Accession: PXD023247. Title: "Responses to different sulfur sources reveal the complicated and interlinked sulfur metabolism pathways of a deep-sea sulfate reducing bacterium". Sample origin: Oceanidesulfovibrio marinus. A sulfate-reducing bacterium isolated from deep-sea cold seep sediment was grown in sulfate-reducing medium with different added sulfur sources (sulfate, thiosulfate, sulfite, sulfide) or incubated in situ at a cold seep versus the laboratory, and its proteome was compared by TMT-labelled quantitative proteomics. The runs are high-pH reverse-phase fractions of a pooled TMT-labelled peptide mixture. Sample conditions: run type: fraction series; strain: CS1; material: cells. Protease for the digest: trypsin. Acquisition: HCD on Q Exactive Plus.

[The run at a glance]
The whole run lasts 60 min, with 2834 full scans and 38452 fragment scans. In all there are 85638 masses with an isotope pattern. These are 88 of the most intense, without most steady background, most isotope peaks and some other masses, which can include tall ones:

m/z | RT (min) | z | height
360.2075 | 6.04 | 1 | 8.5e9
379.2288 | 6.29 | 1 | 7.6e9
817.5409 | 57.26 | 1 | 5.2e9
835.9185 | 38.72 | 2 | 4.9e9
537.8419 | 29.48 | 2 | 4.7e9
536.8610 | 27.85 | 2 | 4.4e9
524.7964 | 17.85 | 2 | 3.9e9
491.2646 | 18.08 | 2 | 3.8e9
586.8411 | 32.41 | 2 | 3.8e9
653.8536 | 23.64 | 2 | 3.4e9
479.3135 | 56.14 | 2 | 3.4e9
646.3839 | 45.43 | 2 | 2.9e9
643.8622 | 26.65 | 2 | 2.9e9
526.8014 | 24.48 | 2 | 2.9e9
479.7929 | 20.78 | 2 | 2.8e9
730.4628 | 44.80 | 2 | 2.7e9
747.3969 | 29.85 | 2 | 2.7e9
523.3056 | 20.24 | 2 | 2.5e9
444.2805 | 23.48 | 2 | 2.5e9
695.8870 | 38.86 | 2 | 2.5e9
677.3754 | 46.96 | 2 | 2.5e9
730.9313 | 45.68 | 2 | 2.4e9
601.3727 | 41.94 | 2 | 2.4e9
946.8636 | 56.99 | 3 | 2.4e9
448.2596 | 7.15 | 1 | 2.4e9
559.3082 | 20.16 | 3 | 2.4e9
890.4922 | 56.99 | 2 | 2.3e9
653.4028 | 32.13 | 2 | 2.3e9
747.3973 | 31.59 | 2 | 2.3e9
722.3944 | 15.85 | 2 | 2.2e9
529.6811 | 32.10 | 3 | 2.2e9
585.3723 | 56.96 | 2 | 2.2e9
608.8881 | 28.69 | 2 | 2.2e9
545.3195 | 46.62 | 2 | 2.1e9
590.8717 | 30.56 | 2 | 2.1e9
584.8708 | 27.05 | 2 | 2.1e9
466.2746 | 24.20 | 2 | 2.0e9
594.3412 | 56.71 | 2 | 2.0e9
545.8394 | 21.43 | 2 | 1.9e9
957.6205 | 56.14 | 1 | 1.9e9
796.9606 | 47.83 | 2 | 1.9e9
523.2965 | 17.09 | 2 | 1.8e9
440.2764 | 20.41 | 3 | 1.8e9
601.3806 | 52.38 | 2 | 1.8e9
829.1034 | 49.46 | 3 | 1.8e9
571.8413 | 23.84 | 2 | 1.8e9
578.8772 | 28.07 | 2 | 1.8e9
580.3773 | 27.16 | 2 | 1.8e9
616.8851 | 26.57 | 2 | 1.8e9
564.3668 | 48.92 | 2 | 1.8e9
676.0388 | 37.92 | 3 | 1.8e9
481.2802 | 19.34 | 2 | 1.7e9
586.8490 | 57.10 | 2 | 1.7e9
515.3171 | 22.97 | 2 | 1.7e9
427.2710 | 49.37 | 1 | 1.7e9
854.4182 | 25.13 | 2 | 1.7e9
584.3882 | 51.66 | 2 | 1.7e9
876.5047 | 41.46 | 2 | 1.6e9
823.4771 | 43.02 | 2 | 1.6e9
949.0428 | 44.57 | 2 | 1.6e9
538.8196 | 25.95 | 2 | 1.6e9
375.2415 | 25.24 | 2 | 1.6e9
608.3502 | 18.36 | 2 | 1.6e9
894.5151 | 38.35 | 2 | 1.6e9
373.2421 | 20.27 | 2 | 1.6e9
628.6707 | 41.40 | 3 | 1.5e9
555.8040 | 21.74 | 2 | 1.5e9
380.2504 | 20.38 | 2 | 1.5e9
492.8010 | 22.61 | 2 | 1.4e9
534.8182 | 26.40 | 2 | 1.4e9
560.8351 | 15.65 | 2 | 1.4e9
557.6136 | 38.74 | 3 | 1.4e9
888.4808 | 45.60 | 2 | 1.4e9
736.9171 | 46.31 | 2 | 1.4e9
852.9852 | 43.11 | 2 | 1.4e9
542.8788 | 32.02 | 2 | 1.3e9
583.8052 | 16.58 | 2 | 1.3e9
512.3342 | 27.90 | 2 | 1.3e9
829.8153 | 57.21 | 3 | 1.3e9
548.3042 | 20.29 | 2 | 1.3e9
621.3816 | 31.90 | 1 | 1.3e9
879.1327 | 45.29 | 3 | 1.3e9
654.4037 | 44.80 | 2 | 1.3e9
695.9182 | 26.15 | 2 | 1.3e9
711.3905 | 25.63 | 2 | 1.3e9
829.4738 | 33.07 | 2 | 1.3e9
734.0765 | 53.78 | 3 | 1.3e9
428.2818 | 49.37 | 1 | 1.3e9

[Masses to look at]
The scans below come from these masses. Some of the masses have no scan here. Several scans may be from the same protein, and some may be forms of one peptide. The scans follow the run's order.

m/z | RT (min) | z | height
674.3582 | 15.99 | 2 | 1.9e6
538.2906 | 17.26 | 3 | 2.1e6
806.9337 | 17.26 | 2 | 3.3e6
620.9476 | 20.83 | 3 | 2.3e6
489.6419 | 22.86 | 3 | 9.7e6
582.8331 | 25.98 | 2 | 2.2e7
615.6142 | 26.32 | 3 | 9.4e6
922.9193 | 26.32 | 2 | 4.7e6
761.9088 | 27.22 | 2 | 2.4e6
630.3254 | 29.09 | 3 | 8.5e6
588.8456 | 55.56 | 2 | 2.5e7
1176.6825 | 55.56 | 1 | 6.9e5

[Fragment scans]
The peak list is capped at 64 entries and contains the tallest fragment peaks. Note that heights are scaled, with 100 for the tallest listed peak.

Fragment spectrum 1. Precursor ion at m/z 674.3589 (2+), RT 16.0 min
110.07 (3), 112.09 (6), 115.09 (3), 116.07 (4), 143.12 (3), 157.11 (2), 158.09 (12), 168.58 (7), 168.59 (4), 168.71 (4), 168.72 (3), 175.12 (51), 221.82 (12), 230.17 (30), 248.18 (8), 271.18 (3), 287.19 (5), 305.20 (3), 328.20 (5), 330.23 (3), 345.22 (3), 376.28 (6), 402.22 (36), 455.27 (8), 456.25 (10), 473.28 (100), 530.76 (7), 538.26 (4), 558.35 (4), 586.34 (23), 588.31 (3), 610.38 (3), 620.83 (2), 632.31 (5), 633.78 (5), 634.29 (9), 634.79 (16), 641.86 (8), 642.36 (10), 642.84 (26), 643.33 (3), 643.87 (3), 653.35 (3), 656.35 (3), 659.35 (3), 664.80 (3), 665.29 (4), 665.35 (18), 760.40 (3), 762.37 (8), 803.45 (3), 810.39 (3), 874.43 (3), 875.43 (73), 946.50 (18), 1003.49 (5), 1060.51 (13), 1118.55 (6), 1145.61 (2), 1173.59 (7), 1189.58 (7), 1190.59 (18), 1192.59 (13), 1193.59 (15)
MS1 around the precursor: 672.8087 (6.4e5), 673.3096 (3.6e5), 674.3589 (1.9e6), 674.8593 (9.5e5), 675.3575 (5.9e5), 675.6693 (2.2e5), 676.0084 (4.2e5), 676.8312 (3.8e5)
Call: [+229.1629]-GDAISSDQGIR [very high, 99%]
Annotation: 112.09 = Imm-R-17, 157.11 = y1-18, 158.09 = y1-17, 175.12 = y1, 230.17 = cleaved tag, 271.18 = y2-17, 287.19 = b1, 328.20 = y3-17, 345.22 = y3, 402.22 = b2, 455.27 = y4-18, 456.25 = y4-17, 473.28 = y4, 558.35 = a4, 586.34 = b4, 588.31 = y5, 665.35 = parent-18^2, 760.40 = b6, 762.37 = y7, 875.43 = b7, 946.50 = y9, 1003.49 = b8, 1060.51 = b9, 1145.61 = a10, 1173.59 = b10

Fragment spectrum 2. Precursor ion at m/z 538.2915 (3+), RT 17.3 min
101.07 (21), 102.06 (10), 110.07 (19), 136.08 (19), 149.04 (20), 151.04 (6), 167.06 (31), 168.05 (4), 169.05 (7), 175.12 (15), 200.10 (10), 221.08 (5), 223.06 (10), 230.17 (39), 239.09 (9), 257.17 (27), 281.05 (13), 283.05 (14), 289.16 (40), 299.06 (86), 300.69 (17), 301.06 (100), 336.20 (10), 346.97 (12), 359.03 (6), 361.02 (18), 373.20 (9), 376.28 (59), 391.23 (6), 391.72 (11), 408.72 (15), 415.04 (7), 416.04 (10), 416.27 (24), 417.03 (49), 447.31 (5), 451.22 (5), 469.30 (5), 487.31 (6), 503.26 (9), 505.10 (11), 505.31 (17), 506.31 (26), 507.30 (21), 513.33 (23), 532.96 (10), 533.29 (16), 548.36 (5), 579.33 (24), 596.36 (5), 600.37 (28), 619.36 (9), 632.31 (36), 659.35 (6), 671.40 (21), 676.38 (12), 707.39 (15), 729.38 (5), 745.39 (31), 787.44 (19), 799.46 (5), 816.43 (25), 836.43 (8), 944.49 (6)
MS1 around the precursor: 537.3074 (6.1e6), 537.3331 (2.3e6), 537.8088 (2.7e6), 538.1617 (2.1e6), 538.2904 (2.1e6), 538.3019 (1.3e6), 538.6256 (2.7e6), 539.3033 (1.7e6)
Call: [+229.1629]-SVYQETGNEK[+229.1629] [very high, 99%]
Annotation: 101.07 = Imm-Q, 102.06 = Imm-E, 136.08 = Imm-Y, 230.17 = cleaved tag, 376.28 = y1, 416.27 = b2, 487.31 = y2-18, 505.31 = y2, 579.33 = b3, 619.36 = y3, 659.35 = y4-17, 676.38 = y4, 707.39 = b4, 836.43 = b5
Likely also present: [+229.1629]-ASDELAQASHK[+229.1629], 3+, precursor 538.97. Ions: 513.33 = y2, 600.37 = y3, 632.31 = b4, 671.40 = y4, 745.39 = b5, 799.46 = y5, 816.43 = b6, 944.49 = b7

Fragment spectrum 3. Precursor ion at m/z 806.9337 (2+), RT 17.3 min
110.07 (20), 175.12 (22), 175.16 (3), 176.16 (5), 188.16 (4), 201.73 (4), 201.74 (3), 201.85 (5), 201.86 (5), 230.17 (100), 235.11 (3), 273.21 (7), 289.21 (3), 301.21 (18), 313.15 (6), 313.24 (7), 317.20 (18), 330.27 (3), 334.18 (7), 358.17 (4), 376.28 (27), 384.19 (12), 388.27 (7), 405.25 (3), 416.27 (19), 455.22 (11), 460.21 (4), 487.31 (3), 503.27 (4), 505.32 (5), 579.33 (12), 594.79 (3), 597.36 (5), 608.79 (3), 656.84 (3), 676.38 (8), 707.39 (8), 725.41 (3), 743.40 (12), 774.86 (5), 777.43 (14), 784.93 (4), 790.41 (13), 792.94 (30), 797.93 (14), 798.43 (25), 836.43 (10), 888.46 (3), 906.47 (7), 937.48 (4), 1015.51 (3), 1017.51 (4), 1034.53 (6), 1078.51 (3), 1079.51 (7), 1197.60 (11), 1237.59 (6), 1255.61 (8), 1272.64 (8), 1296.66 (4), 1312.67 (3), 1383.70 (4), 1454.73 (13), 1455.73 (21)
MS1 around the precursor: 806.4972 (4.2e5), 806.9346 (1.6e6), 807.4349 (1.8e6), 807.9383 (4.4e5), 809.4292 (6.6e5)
Same neutral mass as scan 2, at another charge and at about the same time. The peaks in common include that scan's b2, b3, b4, b5, y1, y2 and y4.
Call: [+229.1629]-SVYQETGNEK[+229.1629] [very high, 99%]
Annotation: 230.17 = cleaved tag, 289.21 = a1, 317.20 = b1, 376.28 = y1, 388.27 = a2, 416.27 = b2, 487.31 = y2-18, 505.32 = y2, 579.33 = b3, 676.38 = y4, 707.39 = b4, 777.43 = y5, 797.93 = parent-18^2, 798.43 = parent-17^2, 836.43 = b5, 888.46 = y6-18, 906.47 = y6, 937.48 = b6, 1017.51 = y7-17, 1034.53 = y7, 1197.60 = y8, 1237.59 = b9, 1296.66 = y9

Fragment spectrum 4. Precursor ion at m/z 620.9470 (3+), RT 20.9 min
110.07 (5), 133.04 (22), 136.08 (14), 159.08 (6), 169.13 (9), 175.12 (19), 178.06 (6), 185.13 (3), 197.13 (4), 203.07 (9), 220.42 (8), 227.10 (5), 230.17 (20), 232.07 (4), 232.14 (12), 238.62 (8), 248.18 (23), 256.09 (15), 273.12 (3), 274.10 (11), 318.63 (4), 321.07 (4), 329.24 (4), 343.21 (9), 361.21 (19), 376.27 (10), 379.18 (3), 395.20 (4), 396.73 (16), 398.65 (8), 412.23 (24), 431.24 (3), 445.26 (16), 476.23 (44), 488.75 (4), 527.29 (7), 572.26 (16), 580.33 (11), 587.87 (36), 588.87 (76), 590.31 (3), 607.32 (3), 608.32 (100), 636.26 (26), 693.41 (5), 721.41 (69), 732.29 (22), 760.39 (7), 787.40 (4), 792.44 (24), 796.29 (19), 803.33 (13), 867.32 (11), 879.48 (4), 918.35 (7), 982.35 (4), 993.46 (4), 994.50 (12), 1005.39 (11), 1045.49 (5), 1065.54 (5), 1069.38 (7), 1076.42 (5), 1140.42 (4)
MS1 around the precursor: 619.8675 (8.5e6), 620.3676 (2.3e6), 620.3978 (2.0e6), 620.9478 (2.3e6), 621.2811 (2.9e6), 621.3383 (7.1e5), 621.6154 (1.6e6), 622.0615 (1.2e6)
Call: [+229.1629]-AGSYLASDAC[+57.0215]C[+57.0215]PM[+15.9949]GR [very high, 99%]
Annotation: 133.04 = Imm-C(cam), 136.08 = Imm-Y, 159.08 = int. AS, 175.12 = y1, 185.13 = int. LA, 203.07 = int. SD, 230.17 = cleaved tag, 232.07 = int. AC[+57.0215], 232.14 = y2, 238.62 = y4^2, 256.09 = int. ASD-18, 274.10 = int. ASD, 318.63 = y5^2, 321.07 = int. C[+57.0215]C[+57.0215], 379.18 = y3, 398.65 = y6^2, 412.23 = y4-64, 445.26 = b3, 476.23 = y4, 572.26 = y5-64, 580.33 = a4, 590.31 = b4-18, 608.32 = b4, 636.26 = y5, 693.41 = a5, 721.41 = b5, 732.29 = y6-64, 792.44 = b6, 796.29 = y6, 803.33 = y7-64, 867.32 = y7, 879.48 = b7, 918.35 = y8-64, 982.35 = y8, 994.50 = b8, 1005.39 = y9-64, 1065.54 = b9, 1069.38 = y9, 1076.42 = y10-64, 1140.42 = y10

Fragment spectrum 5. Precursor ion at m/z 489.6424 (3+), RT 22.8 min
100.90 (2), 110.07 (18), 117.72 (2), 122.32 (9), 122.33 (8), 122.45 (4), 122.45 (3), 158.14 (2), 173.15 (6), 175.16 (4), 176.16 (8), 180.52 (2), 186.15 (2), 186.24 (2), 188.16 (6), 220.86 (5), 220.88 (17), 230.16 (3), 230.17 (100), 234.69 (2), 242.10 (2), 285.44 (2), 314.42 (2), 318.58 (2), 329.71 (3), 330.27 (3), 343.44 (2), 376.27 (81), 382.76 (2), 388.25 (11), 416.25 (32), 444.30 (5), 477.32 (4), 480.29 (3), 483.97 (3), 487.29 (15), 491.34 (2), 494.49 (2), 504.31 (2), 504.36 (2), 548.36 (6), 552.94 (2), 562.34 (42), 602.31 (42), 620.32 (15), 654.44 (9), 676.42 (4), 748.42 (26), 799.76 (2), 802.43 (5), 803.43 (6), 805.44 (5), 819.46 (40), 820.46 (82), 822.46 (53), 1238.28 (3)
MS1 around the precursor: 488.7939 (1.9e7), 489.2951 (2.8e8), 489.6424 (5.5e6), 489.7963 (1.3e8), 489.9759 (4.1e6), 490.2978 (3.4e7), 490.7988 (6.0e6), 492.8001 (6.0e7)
Call: [+229.1629]-TLPLHQATK[+229.1629] [very high, 99%]
Annotation: 110.07 = Imm-H, 230.17 = cleaved tag, 329.71 = y4-18^2, 376.27 = y1, 444.30 = b2, 477.32 = y2, 483.97 = parent-17^3, 487.29 = b7-17^2, 548.36 = y3, 654.44 = b4, 676.42 = y4

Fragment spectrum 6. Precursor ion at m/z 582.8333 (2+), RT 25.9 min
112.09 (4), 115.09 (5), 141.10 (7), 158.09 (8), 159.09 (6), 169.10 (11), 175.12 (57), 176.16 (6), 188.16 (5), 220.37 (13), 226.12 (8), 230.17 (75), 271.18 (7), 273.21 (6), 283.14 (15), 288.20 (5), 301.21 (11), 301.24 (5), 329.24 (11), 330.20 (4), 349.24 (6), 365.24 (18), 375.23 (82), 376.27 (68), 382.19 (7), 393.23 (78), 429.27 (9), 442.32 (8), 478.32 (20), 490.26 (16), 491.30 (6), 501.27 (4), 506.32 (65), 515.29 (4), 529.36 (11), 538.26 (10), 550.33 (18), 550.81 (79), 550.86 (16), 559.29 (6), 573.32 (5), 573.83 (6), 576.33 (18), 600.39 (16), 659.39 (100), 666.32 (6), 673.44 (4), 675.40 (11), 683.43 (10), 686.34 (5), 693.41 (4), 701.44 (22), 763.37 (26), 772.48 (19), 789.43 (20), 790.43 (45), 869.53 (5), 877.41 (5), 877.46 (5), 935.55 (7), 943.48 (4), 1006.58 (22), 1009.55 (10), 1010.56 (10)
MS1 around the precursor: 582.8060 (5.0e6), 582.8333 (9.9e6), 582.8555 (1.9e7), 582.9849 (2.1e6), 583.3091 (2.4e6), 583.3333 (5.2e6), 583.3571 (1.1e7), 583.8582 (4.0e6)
Call: [+229.1629]-AQFVDSLR [very high, 99%]
Annotation: 112.09 = Imm-R-17, 158.09 = y1-17, 175.12 = y1, 230.17 = cleaved tag, 271.18 = y2-17, 273.21 = a1, 288.20 = y2, 301.21 = b1, 375.23 = y3, 429.27 = b2, 490.26 = y4, 573.83 = parent-18^2, 576.33 = b3, 675.40 = b4, 790.43 = b5, 877.46 = b6
Likely also present: [+229.1629]-VISATPANPQYAER, 3+, precursor 582.65. Ions: 442.32 = b2, 529.36 = b3, 538.26 = y4, 600.39 = b4, 666.32 = y5, 701.44 = b5, 763.37 = y6, 869.53 = b7, 877.41 = y7

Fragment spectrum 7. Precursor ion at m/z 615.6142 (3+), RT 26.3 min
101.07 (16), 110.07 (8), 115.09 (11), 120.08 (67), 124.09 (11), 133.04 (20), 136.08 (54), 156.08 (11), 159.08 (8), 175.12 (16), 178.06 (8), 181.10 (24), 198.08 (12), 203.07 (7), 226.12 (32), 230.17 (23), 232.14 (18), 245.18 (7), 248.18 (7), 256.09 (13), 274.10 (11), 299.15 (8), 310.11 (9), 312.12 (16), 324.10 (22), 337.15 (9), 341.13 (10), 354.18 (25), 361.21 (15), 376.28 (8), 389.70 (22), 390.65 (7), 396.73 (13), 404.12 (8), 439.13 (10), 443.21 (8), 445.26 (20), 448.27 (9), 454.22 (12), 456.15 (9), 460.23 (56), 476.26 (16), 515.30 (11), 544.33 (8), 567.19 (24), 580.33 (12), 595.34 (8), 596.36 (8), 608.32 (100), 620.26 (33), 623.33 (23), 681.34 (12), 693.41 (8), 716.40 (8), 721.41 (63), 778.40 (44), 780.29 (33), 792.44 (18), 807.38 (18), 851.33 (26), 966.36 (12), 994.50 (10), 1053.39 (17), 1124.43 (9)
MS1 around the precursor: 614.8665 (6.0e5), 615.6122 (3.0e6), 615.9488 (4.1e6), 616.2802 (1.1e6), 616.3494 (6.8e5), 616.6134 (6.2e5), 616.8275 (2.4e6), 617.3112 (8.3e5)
Against scan 4, this peptide measures about 16.00 Da lighter. Shared peaks include scan 4's b3, b4, b5, b6, b8, y1 and y2. Moved by the same mass, divided by the ion's charge: that scan's y4 to 460.23, y5 to 620.26, y6 to 780.29, y6^2 to 390.65, y7 to 851.33.
Call: [+229.1629]-AGSYLASDAC[+57.0215]C[+57.0215]PMGR [very high, 99%]
Annotation: 133.04 = Imm-C(cam), 136.08 = Imm-Y, 159.08 = int. AS, 175.12 = y1, 203.07 = int. SD, 230.17 = cleaved tag, 232.14 = y2, 256.09 = int. ASD-18, 274.10 = int. ASD, 390.65 = y6^2, 443.21 = y4-17, 445.26 = b3, 460.23 = y4, 580.33 = a4, 608.32 = b4, 620.26 = y5, 693.41 = a5, 721.41 = b5, 780.29 = y6, 792.44 = b6, 851.33 = y7, 966.36 = y8, 994.50 = b8, 1053.39 = y9, 1124.43 = y10

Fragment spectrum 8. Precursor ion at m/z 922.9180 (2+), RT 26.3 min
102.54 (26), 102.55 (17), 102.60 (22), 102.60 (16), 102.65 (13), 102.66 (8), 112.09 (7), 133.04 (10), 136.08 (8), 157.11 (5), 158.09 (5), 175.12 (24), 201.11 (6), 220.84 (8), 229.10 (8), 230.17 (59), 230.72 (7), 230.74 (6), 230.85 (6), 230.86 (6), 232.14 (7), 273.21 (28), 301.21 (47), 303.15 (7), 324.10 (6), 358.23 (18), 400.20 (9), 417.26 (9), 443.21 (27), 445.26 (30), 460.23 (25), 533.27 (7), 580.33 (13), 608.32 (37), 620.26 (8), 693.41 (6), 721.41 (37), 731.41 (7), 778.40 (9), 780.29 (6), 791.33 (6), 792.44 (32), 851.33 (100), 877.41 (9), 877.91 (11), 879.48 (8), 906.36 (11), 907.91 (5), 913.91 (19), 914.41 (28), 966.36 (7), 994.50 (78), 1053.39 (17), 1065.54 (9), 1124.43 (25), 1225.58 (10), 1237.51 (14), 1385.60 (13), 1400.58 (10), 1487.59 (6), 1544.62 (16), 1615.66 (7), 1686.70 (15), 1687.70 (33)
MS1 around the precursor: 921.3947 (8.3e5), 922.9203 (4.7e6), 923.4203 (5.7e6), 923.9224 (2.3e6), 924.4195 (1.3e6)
Same neutral mass as scan 7, in a different charge state and at about the same time. Recurring here: that scan's y2, y4, y5, y6, y7, y8, y9 and y10.
Call: [+229.1629]-AGSYLASDAC[+57.0215]C[+57.0215]PMGR [very high, 99%]
Annotation: 112.09 = Imm-R-17, 133.04 = Imm-C(cam), 136.08 = Imm-Y, 157.11 = y1-18, 158.09 = y1-17, 175.12 = y1, 201.11 = int. PM-28, 229.10 = int. PM, 230.17 = cleaved tag, 232.14 = y2, 273.21 = a1, 301.21 = b1, 358.23 = b2, 417.26 = a3, 443.21 = y4-17, 445.26 = b3, 460.23 = y4, 580.33 = a4, 608.32 = b4, 620.26 = y5, 693.41 = a5, 721.41 = b5, 780.29 = y6, 792.44 = b6, 851.33 = y7, 879.48 = b7, 913.91 = parent-18^2, 914.41 = parent-17^2, 966.36 = y8, 994.50 = b8, 1053.39 = y9, 1065.54 = b9, 1124.43 = y10, 1225.58 = b10, 1237.51 = y11, 1385.60 = b11, 1400.58 = y12, 1487.59 = y13, 1544.62 = y14

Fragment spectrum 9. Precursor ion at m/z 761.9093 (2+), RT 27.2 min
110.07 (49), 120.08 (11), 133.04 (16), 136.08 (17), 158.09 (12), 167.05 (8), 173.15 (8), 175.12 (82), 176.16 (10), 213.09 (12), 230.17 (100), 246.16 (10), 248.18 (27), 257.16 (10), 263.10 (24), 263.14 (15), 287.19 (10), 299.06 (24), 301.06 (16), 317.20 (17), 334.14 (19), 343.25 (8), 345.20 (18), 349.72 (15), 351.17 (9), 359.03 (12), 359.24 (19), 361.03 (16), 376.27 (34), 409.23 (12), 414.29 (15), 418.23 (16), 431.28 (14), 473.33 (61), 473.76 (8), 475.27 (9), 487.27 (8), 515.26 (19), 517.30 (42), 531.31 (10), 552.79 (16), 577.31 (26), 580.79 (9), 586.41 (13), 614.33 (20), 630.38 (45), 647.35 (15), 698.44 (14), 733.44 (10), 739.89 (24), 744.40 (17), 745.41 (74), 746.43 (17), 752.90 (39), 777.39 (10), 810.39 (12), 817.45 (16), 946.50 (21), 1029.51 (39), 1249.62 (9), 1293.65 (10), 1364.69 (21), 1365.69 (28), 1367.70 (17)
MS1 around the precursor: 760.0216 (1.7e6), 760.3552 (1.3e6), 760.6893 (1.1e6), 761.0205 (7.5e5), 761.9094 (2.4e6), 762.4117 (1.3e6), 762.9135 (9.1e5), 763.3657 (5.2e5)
Call: [+229.1629]-SGTTAVAEMTAVR [very high, 99%]
Annotation: 158.09 = y1-17, 175.12 = y1, 230.17 = cleaved tag, 257.16 = y2-17, 317.20 = b1, 475.27 = b3, 577.31 = y5, 647.35 = b5, 746.43 = b6, 752.90 = parent-18^2, 777.39 = y7, 946.50 = b8, 1249.62 = b11

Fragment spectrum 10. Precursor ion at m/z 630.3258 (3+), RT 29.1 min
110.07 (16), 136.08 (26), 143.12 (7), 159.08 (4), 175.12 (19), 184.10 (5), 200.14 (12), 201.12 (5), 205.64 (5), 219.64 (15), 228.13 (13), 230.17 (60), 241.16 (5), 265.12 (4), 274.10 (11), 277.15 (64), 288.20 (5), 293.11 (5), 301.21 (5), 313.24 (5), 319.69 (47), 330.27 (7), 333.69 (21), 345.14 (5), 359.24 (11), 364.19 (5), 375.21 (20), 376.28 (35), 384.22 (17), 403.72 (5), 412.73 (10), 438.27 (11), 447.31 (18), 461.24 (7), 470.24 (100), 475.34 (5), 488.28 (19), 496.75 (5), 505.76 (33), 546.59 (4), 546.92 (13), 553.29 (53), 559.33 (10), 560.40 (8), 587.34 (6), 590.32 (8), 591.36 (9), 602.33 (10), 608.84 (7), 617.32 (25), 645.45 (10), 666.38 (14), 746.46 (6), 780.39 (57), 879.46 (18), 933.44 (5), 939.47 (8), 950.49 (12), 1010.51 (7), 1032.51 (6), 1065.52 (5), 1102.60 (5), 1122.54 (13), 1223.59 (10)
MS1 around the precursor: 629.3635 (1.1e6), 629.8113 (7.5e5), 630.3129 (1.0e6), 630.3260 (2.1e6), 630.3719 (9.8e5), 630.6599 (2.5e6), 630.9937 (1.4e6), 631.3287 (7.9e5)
Call: [+229.1629]-AHDITGDAVYEEALR [very high, 99%]
Annotation: 110.07 = Imm-H, 136.08 = Imm-Y, 159.08 = int. TG, 175.12 = y1, 219.64 = b2^2, 230.17 = cleaved tag, 265.12 = int. YE-28, 274.10 = int. TGD, 277.15 = b3^2, 288.20 = y2, 293.11 = int. YE, 301.21 = b1, 333.69 = b4^2, 345.14 = int. TGDA, 359.24 = y3, 375.21 = b5-18^2, 384.22 = b5^2, 403.72 = b6-18^2, 412.73 = b6^2, 438.27 = b2, 461.24 = b7-18^2, 470.24 = b7^2, 488.28 = y4, 496.75 = b8-18^2, 505.76 = b8^2, 553.29 = b3, 617.32 = y5, 666.38 = b4, 780.39 = y6, 879.46 = y7, 939.47 = b7, 950.49 = y8, 1010.51 = b8, 1065.52 = y9, 1122.54 = y10, 1223.59 = y11

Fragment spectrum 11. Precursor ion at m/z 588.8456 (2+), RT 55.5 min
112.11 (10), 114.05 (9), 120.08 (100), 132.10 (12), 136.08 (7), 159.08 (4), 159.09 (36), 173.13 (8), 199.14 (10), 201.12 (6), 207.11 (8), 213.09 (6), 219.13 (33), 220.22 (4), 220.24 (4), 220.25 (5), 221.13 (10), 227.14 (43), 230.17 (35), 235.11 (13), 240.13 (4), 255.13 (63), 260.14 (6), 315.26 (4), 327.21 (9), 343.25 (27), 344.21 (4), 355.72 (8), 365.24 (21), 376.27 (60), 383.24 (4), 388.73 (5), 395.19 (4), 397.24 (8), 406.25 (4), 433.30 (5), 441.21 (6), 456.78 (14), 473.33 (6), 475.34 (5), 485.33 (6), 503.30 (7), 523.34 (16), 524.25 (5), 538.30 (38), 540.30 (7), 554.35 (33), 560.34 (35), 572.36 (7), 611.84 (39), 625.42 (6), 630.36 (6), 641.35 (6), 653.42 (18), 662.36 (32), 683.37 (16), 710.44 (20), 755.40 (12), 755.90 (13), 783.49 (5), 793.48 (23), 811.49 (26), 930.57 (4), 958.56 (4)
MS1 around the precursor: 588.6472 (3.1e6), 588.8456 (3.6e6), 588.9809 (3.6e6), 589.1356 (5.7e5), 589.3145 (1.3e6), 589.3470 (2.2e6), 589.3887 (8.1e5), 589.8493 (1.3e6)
Call: [+229.1629]-LPNVGTFSL [very high, 99%]
Annotation: 120.08 = Imm-F, 132.10 = y1, 201.12 = y2-18, 219.13 = y2, 230.17 = cleaved tag, 315.26 = a1, 343.25 = b1, 554.35 = b3, 625.42 = a4, 653.42 = b4, 710.44 = b5, 783.49 = a6, 793.48 = b6-18, 811.49 = b6, 930.57 = a7, 958.56 = b7

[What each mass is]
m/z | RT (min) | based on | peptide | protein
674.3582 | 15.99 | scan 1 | [+229.1629]-GDAISSDQGIR | HU family DNA-binding protein (A0A6P1ZEN4)
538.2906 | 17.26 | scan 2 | [+229.1629]-SVYQETGNEK[+229.1629] | Uncharacterized protein (A0ABX6NJZ6)
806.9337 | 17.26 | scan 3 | [+229.1629]-SVYQETGNEK[+229.1629] | Uncharacterized protein (A0ABX6NJZ6)
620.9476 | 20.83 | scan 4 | [+229.1629]-AGSYLASDAC[+57.0215]C[+57.0215]PM[+15.9949]GR | Uncharacterized protein (A0ABX6NJZ6)
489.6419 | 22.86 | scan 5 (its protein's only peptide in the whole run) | [+229.1629]-TLPLHQATK[+229.1629] | IclR family transcriptional regulator (A0A6P1ZGS5) (rests on one peptide)
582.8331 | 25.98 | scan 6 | [+229.1629]-AQFVDSLR | HU family DNA-binding protein (A0A6P1ZEN4)
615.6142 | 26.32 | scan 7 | [+229.1629]-AGSYLASDAC[+57.0215]C[+57.0215]PMGR | Uncharacterized protein (A0ABX6NJZ6)
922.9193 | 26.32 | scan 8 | [+229.1629]-AGSYLASDAC[+57.0215]C[+57.0215]PMGR | Uncharacterized protein (A0ABX6NJZ6)
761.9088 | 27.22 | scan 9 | [+229.1629]-SGTTAVAEMTAVR | Sigma-54-dependent Fis family transcriptional regulator (A0ABX6NMZ3)
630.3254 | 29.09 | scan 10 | [+229.1629]-AHDITGDAVYEEALR | Uncharacterized protein (A0ABX6NJZ6)
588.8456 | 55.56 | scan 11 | [+229.1629]-LPNVGTFSL | HU family DNA-binding protein (A0A6P1ZEN4)
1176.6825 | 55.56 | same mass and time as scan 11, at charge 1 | [+229.1629]-LPNVGTFSL | HU family DNA-binding protein (A0A6P1ZEN4)

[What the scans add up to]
- Scans 1, 6 and 11: 3 peptides of HU family DNA-binding protein (DQK91_13840, A0A6P1ZEN4). These scans cover residues 5-12 and 37-56 of its 95 residues.
- Scans 2, 3, 4, 7, 8 and 10: 3 peptides of Uncharacterized protein (E8L03_19600, A0ABX6NJZ6). These scans cover residues 52-66, 68-82 and 169-178 of its 365 residues.